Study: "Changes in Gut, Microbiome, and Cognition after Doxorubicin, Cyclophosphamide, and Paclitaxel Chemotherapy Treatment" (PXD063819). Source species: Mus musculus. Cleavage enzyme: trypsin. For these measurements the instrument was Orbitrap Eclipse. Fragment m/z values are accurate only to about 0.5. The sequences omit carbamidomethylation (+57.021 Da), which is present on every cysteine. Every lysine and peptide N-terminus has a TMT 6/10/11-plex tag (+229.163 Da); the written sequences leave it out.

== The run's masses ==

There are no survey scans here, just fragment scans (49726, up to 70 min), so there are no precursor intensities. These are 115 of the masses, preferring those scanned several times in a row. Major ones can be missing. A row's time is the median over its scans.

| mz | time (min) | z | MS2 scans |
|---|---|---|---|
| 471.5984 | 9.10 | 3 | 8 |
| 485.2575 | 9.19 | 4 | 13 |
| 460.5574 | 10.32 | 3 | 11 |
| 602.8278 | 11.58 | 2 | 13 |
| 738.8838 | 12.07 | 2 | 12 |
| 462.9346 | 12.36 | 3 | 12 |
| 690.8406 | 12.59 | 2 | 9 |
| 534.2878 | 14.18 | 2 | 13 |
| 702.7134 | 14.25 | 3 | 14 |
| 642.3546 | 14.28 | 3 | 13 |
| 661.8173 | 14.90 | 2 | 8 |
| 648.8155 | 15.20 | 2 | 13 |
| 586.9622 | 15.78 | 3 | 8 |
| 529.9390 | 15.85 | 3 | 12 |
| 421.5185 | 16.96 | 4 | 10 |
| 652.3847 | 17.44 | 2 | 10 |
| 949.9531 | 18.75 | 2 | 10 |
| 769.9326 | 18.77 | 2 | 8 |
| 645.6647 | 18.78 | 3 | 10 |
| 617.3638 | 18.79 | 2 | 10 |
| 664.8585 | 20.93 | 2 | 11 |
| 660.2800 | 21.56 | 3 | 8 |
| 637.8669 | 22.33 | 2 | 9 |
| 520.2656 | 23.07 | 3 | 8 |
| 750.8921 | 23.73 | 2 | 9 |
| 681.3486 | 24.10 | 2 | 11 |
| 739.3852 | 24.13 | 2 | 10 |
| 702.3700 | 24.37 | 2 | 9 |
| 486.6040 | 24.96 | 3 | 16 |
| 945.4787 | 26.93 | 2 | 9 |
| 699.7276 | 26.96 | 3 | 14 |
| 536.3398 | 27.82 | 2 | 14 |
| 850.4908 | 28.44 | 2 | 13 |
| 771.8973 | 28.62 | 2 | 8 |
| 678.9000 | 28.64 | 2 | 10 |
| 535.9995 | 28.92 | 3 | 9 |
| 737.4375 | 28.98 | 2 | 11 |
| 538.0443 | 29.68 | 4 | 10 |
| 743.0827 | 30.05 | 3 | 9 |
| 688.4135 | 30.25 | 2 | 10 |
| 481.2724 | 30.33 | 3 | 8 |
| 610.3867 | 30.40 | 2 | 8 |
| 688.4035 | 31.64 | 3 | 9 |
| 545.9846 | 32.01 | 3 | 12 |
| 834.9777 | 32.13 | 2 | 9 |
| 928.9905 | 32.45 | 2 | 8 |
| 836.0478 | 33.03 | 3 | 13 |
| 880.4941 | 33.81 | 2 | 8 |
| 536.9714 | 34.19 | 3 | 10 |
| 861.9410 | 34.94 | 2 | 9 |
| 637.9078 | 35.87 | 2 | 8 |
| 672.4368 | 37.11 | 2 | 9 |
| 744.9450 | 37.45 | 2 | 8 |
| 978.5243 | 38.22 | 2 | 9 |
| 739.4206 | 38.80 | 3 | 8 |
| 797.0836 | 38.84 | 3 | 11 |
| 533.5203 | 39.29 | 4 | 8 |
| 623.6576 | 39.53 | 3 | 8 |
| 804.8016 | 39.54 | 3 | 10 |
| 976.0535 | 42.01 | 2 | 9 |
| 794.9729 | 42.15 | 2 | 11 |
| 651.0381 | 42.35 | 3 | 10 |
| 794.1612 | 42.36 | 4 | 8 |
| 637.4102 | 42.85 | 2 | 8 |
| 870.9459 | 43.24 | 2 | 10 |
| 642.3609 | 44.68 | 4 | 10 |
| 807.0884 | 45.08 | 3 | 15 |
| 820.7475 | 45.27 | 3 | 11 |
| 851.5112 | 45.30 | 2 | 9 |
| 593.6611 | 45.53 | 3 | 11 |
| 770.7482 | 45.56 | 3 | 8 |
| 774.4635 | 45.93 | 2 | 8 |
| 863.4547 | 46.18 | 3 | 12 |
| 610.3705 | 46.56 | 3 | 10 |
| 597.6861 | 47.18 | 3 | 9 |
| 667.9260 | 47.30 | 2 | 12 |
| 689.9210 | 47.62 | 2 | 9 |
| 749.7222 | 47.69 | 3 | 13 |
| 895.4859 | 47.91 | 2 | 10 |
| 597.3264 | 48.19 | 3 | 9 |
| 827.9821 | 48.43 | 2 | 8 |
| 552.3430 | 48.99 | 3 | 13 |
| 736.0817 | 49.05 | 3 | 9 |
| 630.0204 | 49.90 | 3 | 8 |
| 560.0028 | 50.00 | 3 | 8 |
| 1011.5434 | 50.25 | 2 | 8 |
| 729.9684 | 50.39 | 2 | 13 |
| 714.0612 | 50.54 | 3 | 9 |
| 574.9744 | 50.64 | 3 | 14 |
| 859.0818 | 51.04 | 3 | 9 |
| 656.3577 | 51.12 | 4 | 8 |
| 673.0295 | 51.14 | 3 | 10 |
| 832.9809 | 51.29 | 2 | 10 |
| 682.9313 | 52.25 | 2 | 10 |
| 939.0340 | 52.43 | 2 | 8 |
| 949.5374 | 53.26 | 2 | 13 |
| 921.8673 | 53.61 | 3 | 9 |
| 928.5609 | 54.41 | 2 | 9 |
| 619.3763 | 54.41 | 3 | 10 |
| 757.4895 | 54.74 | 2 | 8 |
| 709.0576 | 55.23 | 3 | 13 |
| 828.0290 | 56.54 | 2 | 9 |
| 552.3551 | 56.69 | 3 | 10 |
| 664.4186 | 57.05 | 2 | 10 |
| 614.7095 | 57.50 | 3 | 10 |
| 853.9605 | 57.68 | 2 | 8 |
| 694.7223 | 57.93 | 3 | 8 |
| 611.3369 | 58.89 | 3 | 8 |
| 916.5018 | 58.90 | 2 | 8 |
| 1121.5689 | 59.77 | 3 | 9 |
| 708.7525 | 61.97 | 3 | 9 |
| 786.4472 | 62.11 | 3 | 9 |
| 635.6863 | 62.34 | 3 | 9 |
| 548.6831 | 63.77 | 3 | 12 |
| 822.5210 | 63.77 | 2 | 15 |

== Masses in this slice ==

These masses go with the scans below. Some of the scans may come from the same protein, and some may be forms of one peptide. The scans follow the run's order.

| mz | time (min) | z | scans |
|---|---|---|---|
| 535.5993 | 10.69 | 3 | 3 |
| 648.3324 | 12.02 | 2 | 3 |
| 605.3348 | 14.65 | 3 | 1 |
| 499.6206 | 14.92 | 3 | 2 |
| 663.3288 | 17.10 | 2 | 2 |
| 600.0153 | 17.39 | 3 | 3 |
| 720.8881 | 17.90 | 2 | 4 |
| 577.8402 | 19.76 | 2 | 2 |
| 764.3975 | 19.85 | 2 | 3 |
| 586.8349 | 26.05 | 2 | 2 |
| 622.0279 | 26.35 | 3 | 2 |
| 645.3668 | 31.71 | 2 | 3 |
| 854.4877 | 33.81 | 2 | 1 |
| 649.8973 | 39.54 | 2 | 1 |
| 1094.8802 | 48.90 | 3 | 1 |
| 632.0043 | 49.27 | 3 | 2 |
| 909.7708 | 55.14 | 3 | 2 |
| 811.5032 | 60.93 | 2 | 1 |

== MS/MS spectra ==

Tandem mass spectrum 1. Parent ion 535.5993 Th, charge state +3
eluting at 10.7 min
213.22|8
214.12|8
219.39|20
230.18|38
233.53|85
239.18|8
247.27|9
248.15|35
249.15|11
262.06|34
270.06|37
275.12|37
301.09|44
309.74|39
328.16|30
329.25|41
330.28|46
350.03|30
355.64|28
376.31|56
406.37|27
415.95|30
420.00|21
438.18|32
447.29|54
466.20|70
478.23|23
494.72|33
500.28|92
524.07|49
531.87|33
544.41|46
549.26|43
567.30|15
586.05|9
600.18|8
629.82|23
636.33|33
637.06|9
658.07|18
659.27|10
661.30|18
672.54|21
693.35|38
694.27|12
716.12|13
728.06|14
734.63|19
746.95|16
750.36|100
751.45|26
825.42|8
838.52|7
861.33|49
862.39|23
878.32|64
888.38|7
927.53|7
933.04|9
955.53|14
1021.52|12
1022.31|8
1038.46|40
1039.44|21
Proposed peptide: VHTCQGGSCITR
ID confidence: very high, 99%
Protein: a variant or close relative of Calcium-activated chloride channel regulator 4A (Clca4a, Q6Q473)
Fragment ions: 329.25 is b1, 466.20 is b2, 549.26 is y4, 567.30 is b3, 629.82 is y11-H2O++, 636.33 is y5, 693.35 is y6, 694.27 is y6 iso1, 716.12 is b11++, 750.36 is y7, 751.45 is y7 iso1, 838.52 is b5-NH3, 878.32 is y8, 1038.46 is y9, 1039.44 is y9 iso1

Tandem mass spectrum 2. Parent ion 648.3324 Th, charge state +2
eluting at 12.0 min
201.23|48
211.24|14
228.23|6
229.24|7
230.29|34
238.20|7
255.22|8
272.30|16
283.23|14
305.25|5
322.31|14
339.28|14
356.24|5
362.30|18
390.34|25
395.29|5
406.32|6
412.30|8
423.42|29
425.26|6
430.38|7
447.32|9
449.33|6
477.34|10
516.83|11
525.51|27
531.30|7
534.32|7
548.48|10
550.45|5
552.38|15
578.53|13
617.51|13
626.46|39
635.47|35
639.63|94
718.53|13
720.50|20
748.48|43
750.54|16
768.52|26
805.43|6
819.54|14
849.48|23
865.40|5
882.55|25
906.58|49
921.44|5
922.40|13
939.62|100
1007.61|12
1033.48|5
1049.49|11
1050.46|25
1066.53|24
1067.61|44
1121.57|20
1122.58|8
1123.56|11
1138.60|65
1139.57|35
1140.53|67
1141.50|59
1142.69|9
Proposed peptide: CSTGITGTNR
ID confidence: very high, 99%
Protein: Calcium-activated chloride channel regulator 4A (Clca4a, Q6Q473)
Fragment ions: 272.30 is y2-NH3, 322.31 is y6-H2O++, 362.30 is a1, 390.34 is y3 or b1, 430.38 is y4-NH3, 447.32 is y4, 449.33 is a2, 477.34 is b2, 531.30 is y5-NH3, 548.48 is y5, 550.45 is a3, 578.53 is b3, 617.51 is b4-H2O, 635.47 is b4, 639.63 is prec-H2O++, 718.53 is y7, 720.50 is a5, 748.48 is b5, 819.54 is y8, 849.48 is b6, 906.58 is y9, 1007.61 is b8, 1121.57 is b9, 1122.58 is b9 iso1

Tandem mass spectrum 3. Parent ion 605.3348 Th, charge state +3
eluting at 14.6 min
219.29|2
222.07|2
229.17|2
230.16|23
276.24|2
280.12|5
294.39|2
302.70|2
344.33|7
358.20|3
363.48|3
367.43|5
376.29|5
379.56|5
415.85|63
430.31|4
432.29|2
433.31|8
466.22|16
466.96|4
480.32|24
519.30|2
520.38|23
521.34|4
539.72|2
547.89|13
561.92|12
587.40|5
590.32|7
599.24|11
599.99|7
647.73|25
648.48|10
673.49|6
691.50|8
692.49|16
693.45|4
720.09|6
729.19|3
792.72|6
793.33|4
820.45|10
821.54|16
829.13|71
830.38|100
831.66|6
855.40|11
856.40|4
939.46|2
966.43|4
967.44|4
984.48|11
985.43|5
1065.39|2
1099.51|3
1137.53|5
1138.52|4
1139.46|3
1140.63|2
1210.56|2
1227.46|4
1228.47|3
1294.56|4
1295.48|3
Proposed peptide: KQDEYGDSGK
ID confidence: very high, 99%
Protein: Calcium-activated chloride channel regulator 4A (Clca4a, Q6Q473)
Fragment ions: 294.39 is b1++, 376.29 is y1, 415.85 is b3++, 433.31 is y2, 480.32 is b4++, 520.38 is y3, 521.34 is y3 iso1, 561.92 is b5++, 587.40 is b1, 590.32 is b6++, 599.24 is prec-H2O+++, 647.73 is b7++, 691.50 is b8++, 692.49 is y5, 693.45 is y5 iso1, 720.09 is b9++, 830.38 is b3, 855.40 is y6, 856.40 is y6 iso1, 966.43 is y7-H2O, 984.48 is y7, 985.43 is y7 iso1, 1099.51 is y8, 1227.46 is y9, 1228.47 is y9 iso1, 1294.56 is b7, 1295.48 is b7 iso1

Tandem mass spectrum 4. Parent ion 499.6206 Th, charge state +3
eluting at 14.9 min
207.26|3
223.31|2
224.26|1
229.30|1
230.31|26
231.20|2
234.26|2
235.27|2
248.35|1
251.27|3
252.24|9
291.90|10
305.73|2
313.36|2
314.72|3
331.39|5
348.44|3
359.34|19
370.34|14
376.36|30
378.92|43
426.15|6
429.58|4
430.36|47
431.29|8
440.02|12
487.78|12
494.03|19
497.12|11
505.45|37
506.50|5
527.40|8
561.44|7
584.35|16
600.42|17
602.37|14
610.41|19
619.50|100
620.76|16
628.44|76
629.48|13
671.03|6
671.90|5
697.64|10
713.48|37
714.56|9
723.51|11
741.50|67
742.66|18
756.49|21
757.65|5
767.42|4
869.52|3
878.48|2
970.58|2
Proposed peptide: EAPTLHNEK
ID confidence: very high, 99%
Protein: a variant or close relative of Calcium-activated chloride channel regulator 4A (Clca4a, Q6Q473)
Fragment ions: 314.72 is b4++, 331.39 is a1, 359.34 is b1, 376.36 is y1, 378.92 is y4++, 430.36 is b2, 431.29 is b2 iso1, 440.02 is b6++, 487.78 is b7-H2O++, 494.03 is prec-H2O+++, 497.12 is b7++, 505.45 is y2, 506.50 is y2 iso1, 527.40 is b3, 602.37 is y3-NH3, 610.41 is b4-H2O, 619.50 is y3, 628.44 is b4, 629.48 is b4 iso1, 723.51 is b5-H2O, 741.50 is b5, 742.66 is b5 iso1, 756.49 is y4, 757.65 is y4 iso1, 869.52 is y5, 970.58 is y6

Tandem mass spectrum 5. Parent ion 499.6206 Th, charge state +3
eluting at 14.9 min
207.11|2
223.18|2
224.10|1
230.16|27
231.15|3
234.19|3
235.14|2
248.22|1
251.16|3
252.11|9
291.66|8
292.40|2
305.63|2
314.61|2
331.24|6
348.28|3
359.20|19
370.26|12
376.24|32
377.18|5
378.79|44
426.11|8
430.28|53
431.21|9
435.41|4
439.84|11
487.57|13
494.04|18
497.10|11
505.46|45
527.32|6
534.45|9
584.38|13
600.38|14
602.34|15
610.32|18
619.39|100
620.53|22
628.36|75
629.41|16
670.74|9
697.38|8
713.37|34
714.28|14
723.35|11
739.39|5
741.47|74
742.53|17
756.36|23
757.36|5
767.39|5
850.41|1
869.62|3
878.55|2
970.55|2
Same precursor as scan 4 and at about the same time. The peaks in common include scan 4's b7++, y1, y2, y3, y4, y4++, y5 and y6.
Proposed peptide: EAPTLHNEK
ID confidence: very high, 99%
Protein: a variant or close relative of Calcium-activated chloride channel regulator 4A (Clca4a, Q6Q473)
Fragment ions: 314.61 is b4++, 331.24 is a1, 359.20 is b1, 376.24 is y1, 377.18 is y1 iso1, 378.79 is y4++, 430.28 is b2, 431.21 is b2 iso1, 435.41 is y5++, 439.84 is b6++, 497.10 is b7++, 505.46 is y2, 527.32 is b3, 534.45 is y7++, 602.34 is y3-NH3, 610.32 is b4-H2O, 619.39 is y3, 620.53 is y3 iso1, 628.36 is b4, 629.41 is b4 iso1, 739.39 is y4-NH3, 741.47 is b5, 742.53 is b5 iso1, 756.36 is y4, 757.36 is y4 iso1, 869.62 is y5, 878.55 is b6, 970.55 is y6

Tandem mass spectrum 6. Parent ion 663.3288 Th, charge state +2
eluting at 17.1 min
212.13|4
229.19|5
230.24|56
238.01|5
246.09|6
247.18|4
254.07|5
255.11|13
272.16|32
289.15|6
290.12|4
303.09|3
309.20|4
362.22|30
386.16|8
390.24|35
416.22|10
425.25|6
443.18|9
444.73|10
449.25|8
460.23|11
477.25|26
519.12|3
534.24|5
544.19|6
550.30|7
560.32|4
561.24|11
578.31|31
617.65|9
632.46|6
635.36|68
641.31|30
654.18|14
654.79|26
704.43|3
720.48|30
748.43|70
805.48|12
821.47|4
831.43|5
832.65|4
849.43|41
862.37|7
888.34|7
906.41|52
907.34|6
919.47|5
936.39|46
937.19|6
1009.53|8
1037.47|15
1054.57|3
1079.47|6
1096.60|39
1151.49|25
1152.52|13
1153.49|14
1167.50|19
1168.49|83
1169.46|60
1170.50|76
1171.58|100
Proposed peptide: CSTGITGMNR
ID confidence: very high, 99%
Protein: a variant or close relative of Calcium-activated chloride channel regulator 4A (Clca4a, Q6Q473)
Fragment ions: 272.16 is y2-NH3, 289.15 is y2, 362.22 is a1, 390.24 is b1, 416.22 is y8-H2O++, 425.25 is y8++, 449.25 is a2, 460.23 is y4-NH3 or b2-NH3, 477.25 is y4 or b2, 550.30 is a3, 561.24 is y5-NH3 or b3-NH3, 578.31 is y5 or b3, 635.36 is b4, 654.18 is prec-H2O++, 748.43 is y7, 821.47 is a6, 849.43 is y8, 906.41 is b7, 907.34 is b7 iso1, 919.47 is y9-NH3, 936.39 is y9, 1009.53 is a8, 1037.47 is b8, 1151.49 is b9, 1152.52 is b9 iso1

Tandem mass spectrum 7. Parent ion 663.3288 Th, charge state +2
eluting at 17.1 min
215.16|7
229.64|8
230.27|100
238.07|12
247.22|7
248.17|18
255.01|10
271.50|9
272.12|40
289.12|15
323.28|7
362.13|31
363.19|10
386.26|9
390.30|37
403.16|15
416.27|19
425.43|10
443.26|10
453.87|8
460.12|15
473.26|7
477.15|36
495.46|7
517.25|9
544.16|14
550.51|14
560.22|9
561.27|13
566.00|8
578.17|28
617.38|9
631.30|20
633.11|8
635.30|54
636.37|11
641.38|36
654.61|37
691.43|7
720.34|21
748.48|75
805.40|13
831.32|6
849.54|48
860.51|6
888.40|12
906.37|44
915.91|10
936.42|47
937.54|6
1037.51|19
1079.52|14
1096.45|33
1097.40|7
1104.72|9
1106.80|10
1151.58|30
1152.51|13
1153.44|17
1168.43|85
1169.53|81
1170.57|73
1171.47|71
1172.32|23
Same precursor as scan 6 and at about the same time. Recurring here: scan 6's b4, b7, b8, b9, y2, y7, y8++ and y9.
Proposed peptide: CSTGITGMNR
ID confidence: very high, 99%
Protein: a variant or close relative of Calcium-activated chloride channel regulator 4A (Clca4a, Q6Q473)
Fragment ions: 289.12 is y2, 362.13 is a1, 390.30 is b1, 403.16 is y3-NH3, 425.43 is y8++, 477.15 is y4 or b2, 560.22 is b3-H2O or y5-H2O, 561.27 is y5-NH3 or b3-NH3, 578.17 is b3 or y5, 617.38 is b4-H2O, 635.30 is b4, 636.37 is b4 iso1, 654.61 is prec-H2O++, 691.43 is y6, 748.48 is y7, 849.54 is y8 or b6, 888.40 is b7-H2O, 906.37 is b7, 936.42 is y9, 937.54 is y9 iso1, 1037.51 is b8, 1151.58 is b9, 1152.51 is b9 iso1

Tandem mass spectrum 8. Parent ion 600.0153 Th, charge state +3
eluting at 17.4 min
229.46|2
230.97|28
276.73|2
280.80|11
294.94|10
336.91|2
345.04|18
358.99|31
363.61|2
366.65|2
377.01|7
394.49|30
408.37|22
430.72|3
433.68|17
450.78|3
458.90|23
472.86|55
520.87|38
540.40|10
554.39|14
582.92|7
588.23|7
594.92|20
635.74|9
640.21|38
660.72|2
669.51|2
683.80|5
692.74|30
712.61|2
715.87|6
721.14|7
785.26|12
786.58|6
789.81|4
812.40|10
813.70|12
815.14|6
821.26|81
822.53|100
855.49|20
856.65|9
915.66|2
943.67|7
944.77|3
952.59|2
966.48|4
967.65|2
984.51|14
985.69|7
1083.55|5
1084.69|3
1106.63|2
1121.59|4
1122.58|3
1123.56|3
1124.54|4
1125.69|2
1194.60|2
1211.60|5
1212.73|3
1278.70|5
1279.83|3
Proposed peptide: KQVEYGDSGK
ID confidence: very high, 99%
Protein: a variant or close relative of Calcium-activated chloride channel regulator 4A (Clca4a, Q6Q473)
Fragment ions: 433.68 is y2, 635.74 is y4, 640.21 is b7++, 683.80 is b8++, 692.74 is y5, 715.87 is b2

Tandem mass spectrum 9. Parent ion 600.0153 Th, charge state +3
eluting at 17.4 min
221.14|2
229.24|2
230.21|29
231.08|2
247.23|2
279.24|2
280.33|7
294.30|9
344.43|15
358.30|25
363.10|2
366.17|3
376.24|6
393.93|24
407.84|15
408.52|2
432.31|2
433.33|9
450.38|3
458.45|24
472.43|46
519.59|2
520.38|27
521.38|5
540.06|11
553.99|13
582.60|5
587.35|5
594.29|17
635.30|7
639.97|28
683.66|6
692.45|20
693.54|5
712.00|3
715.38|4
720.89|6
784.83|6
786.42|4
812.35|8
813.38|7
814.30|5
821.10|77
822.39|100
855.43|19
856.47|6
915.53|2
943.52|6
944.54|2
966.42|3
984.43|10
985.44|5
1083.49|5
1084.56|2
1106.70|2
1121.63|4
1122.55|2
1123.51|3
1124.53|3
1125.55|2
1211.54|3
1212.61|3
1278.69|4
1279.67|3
Same precursor as scan 8 and at about the same time. Shared peaks include scan 8's b2, b7++, b8++, y2, y4 and y5.
Proposed peptide: KQVEYGDSGK
ID confidence: very high, 99%
Protein: a variant or close relative of Calcium-activated chloride channel regulator 4A (Clca4a, Q6Q473)
Fragment ions: 294.30 is b1++, 358.30 is y1-H2O or b2++, 376.24 is y1, 407.84 is b3++, 433.33 is y2, 472.43 is b4++, 520.38 is y3, 521.38 is y3 iso1, 553.99 is b5++, 582.60 is b6++, 587.35 is b1, 594.29 is prec-H2O+++, 635.30 is y4, 639.97 is b7++, 683.66 is b8++, 692.45 is y5, 693.54 is y5 iso1, 712.00 is b9++, 715.38 is b2, 855.43 is y6, 856.47 is y6 iso1, 943.52 is b4, 944.54 is b4 iso1, 984.43 is y7, 985.44 is y7 iso1, 1083.49 is y8, 1084.56 is y8 iso1, 1106.70 is b5, 1211.54 is y9, 1212.61 is y9 iso1, 1278.69 is b7, 1279.67 is b7 iso1

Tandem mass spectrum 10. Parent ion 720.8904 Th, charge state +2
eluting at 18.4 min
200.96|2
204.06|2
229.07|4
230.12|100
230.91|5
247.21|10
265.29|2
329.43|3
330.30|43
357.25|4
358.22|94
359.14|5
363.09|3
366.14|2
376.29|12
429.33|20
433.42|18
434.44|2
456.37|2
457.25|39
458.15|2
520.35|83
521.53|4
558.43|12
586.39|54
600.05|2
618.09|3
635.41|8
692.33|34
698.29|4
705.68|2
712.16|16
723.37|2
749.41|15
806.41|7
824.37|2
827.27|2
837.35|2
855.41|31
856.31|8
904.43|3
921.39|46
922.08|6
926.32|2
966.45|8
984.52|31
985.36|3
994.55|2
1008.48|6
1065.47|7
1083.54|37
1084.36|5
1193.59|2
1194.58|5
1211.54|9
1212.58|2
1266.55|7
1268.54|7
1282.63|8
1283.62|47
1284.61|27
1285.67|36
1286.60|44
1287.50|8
Against scan 8, the neutral mass is about 357.26 Da lighter. Shared peaks include that scan's y2, y4 and y5. Shifted by that mass: scan 8's b2 to 358.22 (b1 here).
Proposed peptide: QVEYGDSGK
ID confidence: very high, 99%
Protein: a variant or close relative of Calcium-activated chloride channel regulator 4A (Clca4a, Q6Q473)
Fragment ions: 330.30 is a1, 358.22 is b1, 359.14 is b1 iso1, 376.29 is y1, 429.33 is a2, 433.42 is y2, 434.44 is y2 iso1, 457.25 is b2, 458.15 is b2 iso1, 520.35 is y3, 521.53 is y3 iso1, 558.43 is a3, 586.39 is b3, 635.41 is y4, 692.33 is y5, 712.16 is prec-H2O++, 749.41 is b4, 806.41 is b5, 837.35 is y6-H2O, 855.41 is y6, 856.31 is y6 iso1, 904.43 is b6-NH3, 921.39 is b6, 966.45 is y7-H2O, 984.52 is y7, 985.36 is y7 iso1, 1008.48 is b7, 1065.47 is b8, 1083.54 is y8, 1084.36 is y8 iso1

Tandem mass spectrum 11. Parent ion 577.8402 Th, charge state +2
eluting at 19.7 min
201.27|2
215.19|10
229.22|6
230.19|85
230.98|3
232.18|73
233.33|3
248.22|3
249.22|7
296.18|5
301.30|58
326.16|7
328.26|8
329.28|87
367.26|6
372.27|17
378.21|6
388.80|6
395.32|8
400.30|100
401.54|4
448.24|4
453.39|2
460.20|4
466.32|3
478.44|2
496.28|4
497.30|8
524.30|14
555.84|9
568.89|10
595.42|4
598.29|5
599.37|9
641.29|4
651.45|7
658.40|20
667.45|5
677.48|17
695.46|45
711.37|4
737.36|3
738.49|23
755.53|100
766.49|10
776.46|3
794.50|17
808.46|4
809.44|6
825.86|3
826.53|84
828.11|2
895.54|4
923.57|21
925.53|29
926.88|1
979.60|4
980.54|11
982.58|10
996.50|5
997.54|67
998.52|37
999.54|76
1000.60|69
Proposed peptide: VAPPTVEGR
ID confidence: very high, 99%
Protein: Calcium-activated chloride channel regulator 4A (Clca4a, Q6Q473)
Fragment ions: 215.19 is y2-NH3, 232.18 is y2, 301.30 is a1, 329.28 is b1, 372.27 is a2, 378.21 is y7++, 400.30 is b2, 460.20 is y4, 497.30 is b3, 568.89 is prec-H2O++, 641.29 is y6-NH3, 658.40 is y6, 667.45 is a5, 677.48 is b5-H2O, 695.46 is b5, 737.36 is y7-H2O, 738.49 is y7-NH3, 755.53 is y7, 766.49 is a6, 776.46 is b6-H2O, 794.50 is b6, 808.46 is y8-H2O, 809.44 is y8-NH3, 826.53 is y8, 895.54 is a7, 923.57 is b7, 980.54 is b8

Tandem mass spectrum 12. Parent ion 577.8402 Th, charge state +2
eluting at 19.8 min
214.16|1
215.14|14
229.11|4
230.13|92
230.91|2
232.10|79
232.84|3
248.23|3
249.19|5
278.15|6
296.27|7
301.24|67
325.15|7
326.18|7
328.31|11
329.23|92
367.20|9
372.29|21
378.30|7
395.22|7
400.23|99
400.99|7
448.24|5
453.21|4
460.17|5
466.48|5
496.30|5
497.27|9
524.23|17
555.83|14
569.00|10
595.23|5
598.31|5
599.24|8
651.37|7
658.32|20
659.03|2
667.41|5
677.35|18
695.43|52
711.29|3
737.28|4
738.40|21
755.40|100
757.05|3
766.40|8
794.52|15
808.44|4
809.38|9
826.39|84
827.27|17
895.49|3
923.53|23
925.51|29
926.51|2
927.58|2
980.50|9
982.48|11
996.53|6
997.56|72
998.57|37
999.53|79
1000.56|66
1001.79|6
The same precursor as scan 11 and at about the same time. The peaks in common include scan 11's b7, b8, y2, y4, y6, y7, y7++ and y8.
Proposed peptide: VAPPTVEGR
ID confidence: very high, 99%
Protein: Calcium-activated chloride channel regulator 4A (Clca4a, Q6Q473)
Fragment ions: 214.16 is y2-H2O, 215.14 is y2-NH3, 232.10 is y2, 301.24 is a1, 329.23 is b1, 372.29 is a2, 378.30 is y7++, 400.23 is b2, 460.17 is y4, 497.27 is b3, 569.00 is prec-H2O++, 658.32 is y6, 667.41 is a5, 677.35 is b5-H2O, 695.43 is b5, 738.40 is y7-NH3, 755.40 is y7, 794.52 is b6, 808.44 is y8-H2O, 809.38 is y8-NH3, 826.39 is y8, 827.27 is y8 iso1, 895.49 is a7, 923.53 is b7, 980.50 is b8

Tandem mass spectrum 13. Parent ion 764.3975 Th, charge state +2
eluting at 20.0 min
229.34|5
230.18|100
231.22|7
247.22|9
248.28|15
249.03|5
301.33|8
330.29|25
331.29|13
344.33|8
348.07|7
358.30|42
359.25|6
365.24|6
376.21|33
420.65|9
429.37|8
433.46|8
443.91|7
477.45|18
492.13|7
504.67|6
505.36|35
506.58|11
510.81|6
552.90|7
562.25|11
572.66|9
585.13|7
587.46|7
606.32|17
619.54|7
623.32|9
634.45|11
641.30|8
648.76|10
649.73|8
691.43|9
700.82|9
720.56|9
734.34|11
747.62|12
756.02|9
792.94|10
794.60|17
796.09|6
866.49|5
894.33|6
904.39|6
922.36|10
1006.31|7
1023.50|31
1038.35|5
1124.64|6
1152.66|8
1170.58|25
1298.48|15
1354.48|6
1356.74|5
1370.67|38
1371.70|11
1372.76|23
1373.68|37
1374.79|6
Proposed peptide: QFTQCEEK
ID confidence: very high, 99%
Protein: Calcium-activated chloride channel regulator 4A (Clca4a, Q6Q473)
Fragment ions: 330.29 is a1, 358.30 is b1, 376.21 is y1, 477.45 is a2, 505.36 is y2 or b2, 606.32 is b3, 634.45 is y3, 734.34 is b4, 794.60 is y4, 866.49 is a5, 894.33 is b5, 904.39 is y5-H2O, 922.36 is y5, 1023.50 is y6, 1124.64 is a7, 1152.66 is b7 or y7-H2O, 1170.58 is y7

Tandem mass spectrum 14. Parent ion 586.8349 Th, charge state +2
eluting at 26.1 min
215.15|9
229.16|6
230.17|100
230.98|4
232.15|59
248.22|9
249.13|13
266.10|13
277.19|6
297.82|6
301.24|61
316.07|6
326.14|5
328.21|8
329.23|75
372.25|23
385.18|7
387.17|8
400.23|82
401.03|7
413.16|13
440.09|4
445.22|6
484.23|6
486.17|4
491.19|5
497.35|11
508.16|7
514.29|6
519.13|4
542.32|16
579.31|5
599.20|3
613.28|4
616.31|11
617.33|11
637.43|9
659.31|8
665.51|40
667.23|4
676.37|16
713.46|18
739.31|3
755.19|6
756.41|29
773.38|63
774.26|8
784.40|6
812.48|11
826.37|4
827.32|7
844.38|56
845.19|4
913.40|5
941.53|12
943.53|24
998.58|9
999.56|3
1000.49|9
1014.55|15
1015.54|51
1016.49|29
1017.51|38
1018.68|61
Proposed peptide: VAPPAFEGR
ID confidence: very high, 99%
Protein: a variant or close relative of Calcium-activated chloride channel regulator 4A (Clca4a, Q6Q473)
Fragment ions: 215.15 is y2-NH3, 232.15 is y2, 301.24 is a1, 329.23 is b1, 372.25 is a2, 387.17 is y7++, 400.23 is b2, 491.19 is y4-NH3, 497.35 is b3, 508.16 is y4, 579.31 is y5, 637.43 is a5, 659.31 is y6-NH3, 665.51 is b5, 676.37 is y6, 756.41 is y7-NH3, 773.38 is y7, 774.26 is y7 iso1, 812.48 is b6, 826.37 is y8-H2O, 827.32 is y8-NH3, 844.38 is y8, 845.19 is y8 iso1, 941.53 is b7, 998.58 is b8, 999.56 is b8 iso1

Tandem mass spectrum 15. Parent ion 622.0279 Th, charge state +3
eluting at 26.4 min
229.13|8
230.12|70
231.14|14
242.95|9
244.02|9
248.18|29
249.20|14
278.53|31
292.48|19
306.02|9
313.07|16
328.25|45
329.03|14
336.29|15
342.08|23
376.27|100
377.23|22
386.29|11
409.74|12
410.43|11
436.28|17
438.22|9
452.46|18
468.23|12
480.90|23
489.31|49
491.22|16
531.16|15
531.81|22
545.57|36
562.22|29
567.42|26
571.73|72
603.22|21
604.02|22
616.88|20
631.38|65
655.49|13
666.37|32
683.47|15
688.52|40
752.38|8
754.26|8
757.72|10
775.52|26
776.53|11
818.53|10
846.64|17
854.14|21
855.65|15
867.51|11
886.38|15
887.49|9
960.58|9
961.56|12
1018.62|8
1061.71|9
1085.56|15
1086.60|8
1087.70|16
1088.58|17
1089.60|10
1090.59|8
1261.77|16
Proposed peptide: RVVVYGGEGDNLK
ID confidence: very high, 99%
Protein: E3 ubiquitin-protein ligase HECTD3 (Hectd3, Q3U487)
Fragment ions: 376.27 is y1, 377.23 is y1 iso1, 386.29 is b1, 452.46 is b6++, 468.23 is b2-NH3, 480.90 is b7++, 489.31 is y2, 545.57 is b8++, 567.42 is b3-NH3, 603.22 is y3, 631.38 is b10++, 655.49 is a4, 666.37 is b4-NH3, 683.47 is b4, 688.52 is b11++, 775.52 is y5, 776.53 is y5 iso1, 846.64 is b5, 960.58 is b7, 961.56 is y7, 1018.62 is y8, 1261.77 is b10

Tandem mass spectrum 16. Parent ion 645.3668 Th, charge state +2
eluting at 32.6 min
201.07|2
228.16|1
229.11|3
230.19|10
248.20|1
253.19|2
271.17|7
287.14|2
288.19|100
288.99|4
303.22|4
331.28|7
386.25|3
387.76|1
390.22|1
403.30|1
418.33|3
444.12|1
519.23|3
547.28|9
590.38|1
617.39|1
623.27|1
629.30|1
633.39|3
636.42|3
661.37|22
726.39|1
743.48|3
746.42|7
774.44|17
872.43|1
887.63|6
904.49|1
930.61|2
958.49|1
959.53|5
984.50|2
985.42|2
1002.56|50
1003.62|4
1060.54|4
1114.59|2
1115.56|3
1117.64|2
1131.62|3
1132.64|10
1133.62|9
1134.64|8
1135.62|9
Proposed peptide: TSENIIDLR
ID confidence: very high, 99%
Protein: a variant or close relative of Calcium-activated chloride channel regulator 4A (Clca4a, Q6Q473)
Fragment ions: 271.17 is y2-NH3, 288.19 is y2, 303.22 is a1, 331.28 is b1, 386.25 is y3-NH3, 403.30 is y3, 418.33 is b2, 519.23 is a3, 547.28 is b3, 633.39 is a4, 636.42 is prec-H2O++, 661.37 is b4, 743.48 is y6, 746.42 is a5, 774.44 is b5, 887.63 is b6, 959.53 is y8, 984.50 is b7-H2O, 985.42 is b7-NH3, 1002.56 is b7, 1003.62 is b7 iso1, 1115.56 is b8

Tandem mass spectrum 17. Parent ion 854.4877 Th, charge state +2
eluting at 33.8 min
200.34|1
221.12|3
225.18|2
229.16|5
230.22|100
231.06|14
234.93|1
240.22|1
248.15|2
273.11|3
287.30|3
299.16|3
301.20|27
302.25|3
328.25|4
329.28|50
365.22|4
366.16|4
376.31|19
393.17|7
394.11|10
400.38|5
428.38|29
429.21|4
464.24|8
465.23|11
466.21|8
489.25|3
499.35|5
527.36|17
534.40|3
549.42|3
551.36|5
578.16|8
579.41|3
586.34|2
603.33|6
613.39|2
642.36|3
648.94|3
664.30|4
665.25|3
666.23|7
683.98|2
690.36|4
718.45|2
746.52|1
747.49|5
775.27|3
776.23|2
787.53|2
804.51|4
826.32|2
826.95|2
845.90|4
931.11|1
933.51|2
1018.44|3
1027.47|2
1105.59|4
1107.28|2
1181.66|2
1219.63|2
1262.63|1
Relative to scan 15, this peptide measures about 156.10 Da lighter. The peaks in common include scan 15's y1, y2 and y3. Shifted by that mass: scan 15's b4 to 527.36 (b3 here), b7 to 804.51 (b6 here), b10 to 1105.59 (b9 here).
Proposed peptide: VVVYGGEGDNLK
ID confidence: very high, 99%
Protein: E3 ubiquitin-protein ligase HECTD3 (Hectd3, Q3U487)
Fragment ions: 301.20 is a1, 329.28 is b1, 376.31 is y1, 400.38 is a2, 428.38 is b2, 429.21 is b2 iso1, 489.25 is y2, 499.35 is a3, 527.36 is b3, 586.34 is y3-NH3, 603.33 is y3, 718.45 is y4, 747.49 is b5, 804.51 is b6, 933.51 is b7, 1105.59 is b9, 1181.66 is y9, 1219.63 is b10

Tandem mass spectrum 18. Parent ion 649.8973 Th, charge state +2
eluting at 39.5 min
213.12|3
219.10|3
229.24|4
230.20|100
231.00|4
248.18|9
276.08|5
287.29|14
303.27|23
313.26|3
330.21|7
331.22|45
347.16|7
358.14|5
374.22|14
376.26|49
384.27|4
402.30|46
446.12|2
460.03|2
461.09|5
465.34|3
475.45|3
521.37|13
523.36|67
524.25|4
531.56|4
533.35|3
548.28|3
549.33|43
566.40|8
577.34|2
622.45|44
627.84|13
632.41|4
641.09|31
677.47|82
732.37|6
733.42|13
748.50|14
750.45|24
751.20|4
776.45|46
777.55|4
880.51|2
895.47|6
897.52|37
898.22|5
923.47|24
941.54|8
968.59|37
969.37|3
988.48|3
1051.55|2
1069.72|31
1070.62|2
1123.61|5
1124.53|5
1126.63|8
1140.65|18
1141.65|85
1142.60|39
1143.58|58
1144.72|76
Proposed peptide: TAFQVFK
ID confidence: very high, 99%
Protein: a variant or close relative of Calcium-activated chloride channel regulator 4A (Clca4a, Q6Q473)
Fragment ions: 303.27 is a1, 331.22 is b1, 374.22 is a2, 376.26 is y1, 384.27 is b2-H2O, 402.30 is b2, 521.37 is a3, 523.36 is y2, 524.25 is y2 iso1, 549.33 is b3, 622.45 is y3, 641.09 is prec-H2O++, 677.47 is b4, 733.42 is y4-NH3, 748.50 is a5, 750.45 is y4, 776.45 is b5, 777.55 is b5 iso1, 880.51 is y5-NH3, 897.52 is y5, 923.47 is b6, 968.59 is y6

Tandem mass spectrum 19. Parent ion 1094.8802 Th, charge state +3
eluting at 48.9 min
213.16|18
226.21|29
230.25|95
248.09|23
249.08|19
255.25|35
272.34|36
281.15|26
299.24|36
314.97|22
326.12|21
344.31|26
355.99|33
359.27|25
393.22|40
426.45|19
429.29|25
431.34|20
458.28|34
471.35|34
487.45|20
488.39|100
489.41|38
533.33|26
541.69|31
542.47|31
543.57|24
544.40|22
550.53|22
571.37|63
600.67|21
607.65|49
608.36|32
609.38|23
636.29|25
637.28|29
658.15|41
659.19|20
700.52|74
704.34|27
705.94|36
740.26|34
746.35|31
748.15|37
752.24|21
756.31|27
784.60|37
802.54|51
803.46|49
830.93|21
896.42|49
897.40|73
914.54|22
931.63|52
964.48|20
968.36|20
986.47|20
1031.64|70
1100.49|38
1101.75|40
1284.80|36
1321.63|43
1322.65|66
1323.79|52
Proposed peptide: NNLSSGPSNIAQVAMFTPQAEPVPDESPR
ID confidence: very high, 99%
Protein: a variant or close relative of Calcium-activated chloride channel regulator 4A (Clca4a, Q6Q473)
Fragment ions: 272.34 is y2, 344.31 is b1, 359.27 is y3, 458.28 is b2, 488.39 is y4, 489.41 is y4 iso1, 571.37 is b3, 700.52 is y6, 802.54 is b6, 896.42 is y8, 986.47 is b8, 1100.49 is b9, 1284.80 is b11, 1321.63 is y12

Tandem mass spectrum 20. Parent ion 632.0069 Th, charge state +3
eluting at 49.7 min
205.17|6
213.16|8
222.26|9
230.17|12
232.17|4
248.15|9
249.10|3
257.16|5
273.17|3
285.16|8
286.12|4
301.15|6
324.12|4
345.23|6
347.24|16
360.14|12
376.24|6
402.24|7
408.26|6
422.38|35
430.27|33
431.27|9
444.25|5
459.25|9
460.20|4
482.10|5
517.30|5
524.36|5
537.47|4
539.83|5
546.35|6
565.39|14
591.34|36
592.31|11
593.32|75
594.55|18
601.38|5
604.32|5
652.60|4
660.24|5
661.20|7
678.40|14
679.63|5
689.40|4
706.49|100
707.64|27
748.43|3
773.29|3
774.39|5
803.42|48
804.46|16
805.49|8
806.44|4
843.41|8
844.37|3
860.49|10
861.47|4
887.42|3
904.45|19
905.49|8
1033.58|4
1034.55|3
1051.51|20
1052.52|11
Proposed peptide: AEYIHFTPDFVLGR
ID confidence: very high, 99%
Protein: Calcium-activated chloride channel regulator 4A (Clca4a, Q6Q473)
Fragment ions: 232.17 is y2, 273.17 is a1, 301.15 is b1, 345.23 is y3, 422.38 is b5++, 430.27 is b2, 431.27 is b2 iso1, 444.25 is y4, 546.35 is b7++, 565.39 is a3, 591.34 is y5, 592.31 is y5 iso1, 593.32 is b3, 678.40 is a4, 706.49 is b4 or y6, 803.42 is y7, 804.46 is y7 iso1, 843.41 is b5, 844.37 is b5 iso1, 860.49 is b13++, 887.42 is y8-NH3, 904.45 is y8, 905.49 is y8 iso1, 1033.58 is y9-H2O, 1051.51 is y9, 1052.52 is y9 iso1

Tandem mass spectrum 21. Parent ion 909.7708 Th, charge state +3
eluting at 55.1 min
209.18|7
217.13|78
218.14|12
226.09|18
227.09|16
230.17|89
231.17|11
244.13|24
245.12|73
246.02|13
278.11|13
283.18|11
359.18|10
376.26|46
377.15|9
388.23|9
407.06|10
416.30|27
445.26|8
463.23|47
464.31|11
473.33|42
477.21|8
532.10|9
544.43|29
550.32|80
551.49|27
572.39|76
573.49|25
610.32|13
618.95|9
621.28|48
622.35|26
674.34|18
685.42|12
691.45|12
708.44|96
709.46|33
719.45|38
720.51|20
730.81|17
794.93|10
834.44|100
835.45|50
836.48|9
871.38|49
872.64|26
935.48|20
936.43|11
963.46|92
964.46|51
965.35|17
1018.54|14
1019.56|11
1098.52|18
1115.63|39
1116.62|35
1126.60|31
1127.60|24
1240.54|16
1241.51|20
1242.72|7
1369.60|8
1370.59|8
Proposed peptide: WGVFDEYNEDQPFYSASSK
ID confidence: very high, 99%
Protein: Calcium-activated chloride channel regulator 4A (Clca4a, Q6Q473)
Fragment ions: 359.18 is y1-NH3, 376.26 is y1, 377.15 is y1 iso1, 388.23 is a1, 416.30 is b1, 463.23 is y2, 464.31 is y2 iso1, 473.33 is b2, 544.43 is a3, 550.32 is y3, 551.49 is y3 iso1, 572.39 is b3, 573.49 is b3 iso1, 621.28 is y4, 685.42 is b9++, 691.45 is y5-NH3 or a4, 708.44 is y5, 709.46 is y5 iso1, 719.45 is b4, 720.51 is b4 iso1, 834.44 is b5, 835.45 is b5 iso1, 871.38 is y6, 935.48 is a6, 963.46 is b6, 964.46 is b6 iso1, 1018.54 is y7, 1098.52 is a7 or y8-NH3, 1115.63 is y8, 1126.60 is b7, 1127.60 is b7 iso1, 1240.54 is b8, 1369.60 is b9, 1370.59 is b9 iso1

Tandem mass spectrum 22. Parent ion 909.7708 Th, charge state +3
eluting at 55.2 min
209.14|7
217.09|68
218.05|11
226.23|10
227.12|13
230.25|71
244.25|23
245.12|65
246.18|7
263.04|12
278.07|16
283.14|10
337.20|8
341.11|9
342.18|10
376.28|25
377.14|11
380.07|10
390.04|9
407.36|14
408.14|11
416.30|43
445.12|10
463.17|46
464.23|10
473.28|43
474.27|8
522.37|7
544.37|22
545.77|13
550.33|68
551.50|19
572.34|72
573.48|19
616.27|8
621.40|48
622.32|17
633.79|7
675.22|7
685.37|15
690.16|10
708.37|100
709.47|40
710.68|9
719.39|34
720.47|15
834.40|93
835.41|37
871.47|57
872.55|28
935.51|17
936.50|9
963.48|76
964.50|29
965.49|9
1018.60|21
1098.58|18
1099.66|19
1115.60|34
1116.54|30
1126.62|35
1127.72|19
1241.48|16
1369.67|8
The same precursor as scan 21 and at about the same time. Shared peaks include that scan's y1, y2, y3, y4, y5, y6, y7 and y8.
Proposed peptide: WGVFDEYNEDQPFYSASSK
ID confidence: very high, 99%
Protein: Calcium-activated chloride channel regulator 4A (Clca4a, Q6Q473)
Fragment ions: 376.28 is y1, 416.30 is b1, 463.17 is y2, 464.23 is y2 iso1, 473.28 is b2, 474.27 is b2 iso1, 544.37 is a3, 550.33 is y3, 551.50 is y3 iso1, 572.34 is b3, 573.48 is b3 iso1, 621.40 is y4, 685.37 is b9++, 708.37 is y5, 709.47 is y5 iso1, 719.39 is b4, 720.47 is b4 iso1, 834.40 is b5, 835.41 is b5 iso1, 871.47 is y6, 872.55 is y6 iso1, 935.51 is a6, 963.48 is b6, 964.50 is b6 iso1, 1018.60 is y7, 1098.58 is y8-NH3 or a7, 1115.60 is y8, 1116.54 is y8 iso1, 1126.62 is b7, 1127.72 is b7 iso1, 1369.67 is b9

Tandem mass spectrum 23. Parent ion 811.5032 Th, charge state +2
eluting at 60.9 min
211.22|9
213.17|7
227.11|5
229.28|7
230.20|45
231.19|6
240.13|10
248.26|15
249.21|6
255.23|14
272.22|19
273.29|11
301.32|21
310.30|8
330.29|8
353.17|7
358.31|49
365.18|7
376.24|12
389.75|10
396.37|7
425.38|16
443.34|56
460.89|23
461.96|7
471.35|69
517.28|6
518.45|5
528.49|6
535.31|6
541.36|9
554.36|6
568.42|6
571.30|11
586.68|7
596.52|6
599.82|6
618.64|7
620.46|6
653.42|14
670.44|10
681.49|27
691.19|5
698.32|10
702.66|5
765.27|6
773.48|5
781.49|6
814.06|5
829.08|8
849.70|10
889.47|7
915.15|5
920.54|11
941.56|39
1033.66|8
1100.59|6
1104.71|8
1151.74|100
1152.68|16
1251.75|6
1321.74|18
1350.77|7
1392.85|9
Proposed peptide: AGLPLPAALAFVPR
ID confidence: very high, 99%
Protein: E3 ubiquitin-protein ligase HECTD3 (Hectd3, Q3U487)
Fragment ions: 255.23 is y2-NH3, 272.22 is y2, 301.32 is b1, 330.29 is a2, 353.17 is y3-H2O, 358.31 is b2, 443.34 is a3, 471.35 is b3, 568.42 is b4, 571.30 is y5-H2O, 653.42 is a5, 681.49 is b5, 702.66 is y6, 773.48 is y7, 849.70 is b7, 920.54 is b8, 941.56 is y9, 1033.66 is b9, 1104.71 is b10, 1151.74 is y11, 1152.68 is y11 iso1, 1251.75 is b11, 1321.74 is y13, 1350.77 is b12

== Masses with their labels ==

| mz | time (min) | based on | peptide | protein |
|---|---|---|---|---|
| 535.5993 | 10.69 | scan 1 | VHTCQGGSCITR | a variant or close relative of Clca4a |
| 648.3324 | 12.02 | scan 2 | CSTGITGTNR | Clca4a |
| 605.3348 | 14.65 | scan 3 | KQDEYGDSGK | Clca4a |
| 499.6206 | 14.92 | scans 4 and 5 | EAPTLHNEK | a variant or close relative of Clca4a |
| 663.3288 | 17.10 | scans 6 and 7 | CSTGITGMNR | a variant or close relative of Clca4a |
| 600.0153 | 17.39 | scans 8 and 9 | KQVEYGDSGK | a variant or close relative of Clca4a |
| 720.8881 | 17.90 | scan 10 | QVEYGDSGK | a variant or close relative of Clca4a |
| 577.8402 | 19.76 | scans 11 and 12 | VAPPTVEGR | Clca4a |
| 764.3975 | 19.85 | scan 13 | QFTQCEEK | Clca4a |
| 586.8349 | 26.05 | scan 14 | VAPPAFEGR | a variant or close relative of Clca4a |
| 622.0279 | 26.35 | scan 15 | RVVVYGGEGDNLK | Hectd3 |
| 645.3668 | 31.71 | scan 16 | TSENIIDLR | a variant or close relative of Clca4a |
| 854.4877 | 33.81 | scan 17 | VVVYGGEGDNLK | Hectd3 |
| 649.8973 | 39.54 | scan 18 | TAFQVFK | a variant or close relative of Clca4a |
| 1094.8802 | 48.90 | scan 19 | NNLSSGPSNIAQVAMFTPQAEPVPDESPR | a variant or close relative of Clca4a |
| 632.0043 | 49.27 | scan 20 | AEYIHFTPDFVLGR | Clca4a |
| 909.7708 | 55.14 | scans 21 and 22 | WGVFDEYNEDQPFYSASSK | Clca4a |
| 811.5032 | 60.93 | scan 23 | AGLPLPAALAFVPR | Hectd3 |

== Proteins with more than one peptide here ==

- Scans 1, 2, 3, 4, 5, 6, 7, 8, 9, 10, 11, 12, 13, 14, 16, 18, 19, 20, 21 and 22: 15 peptides of Calcium-activated chloride channel regulator 4A (Clca4a, Q6Q473) or of its close relatives.
- Scans 15, 17 and 23: 3 peptides of E3 ubiquitin-protein ligase HECTD3 (Hectd3, Q3U487). These scans cover residues 32-45 and 309-321 of its 861 residues.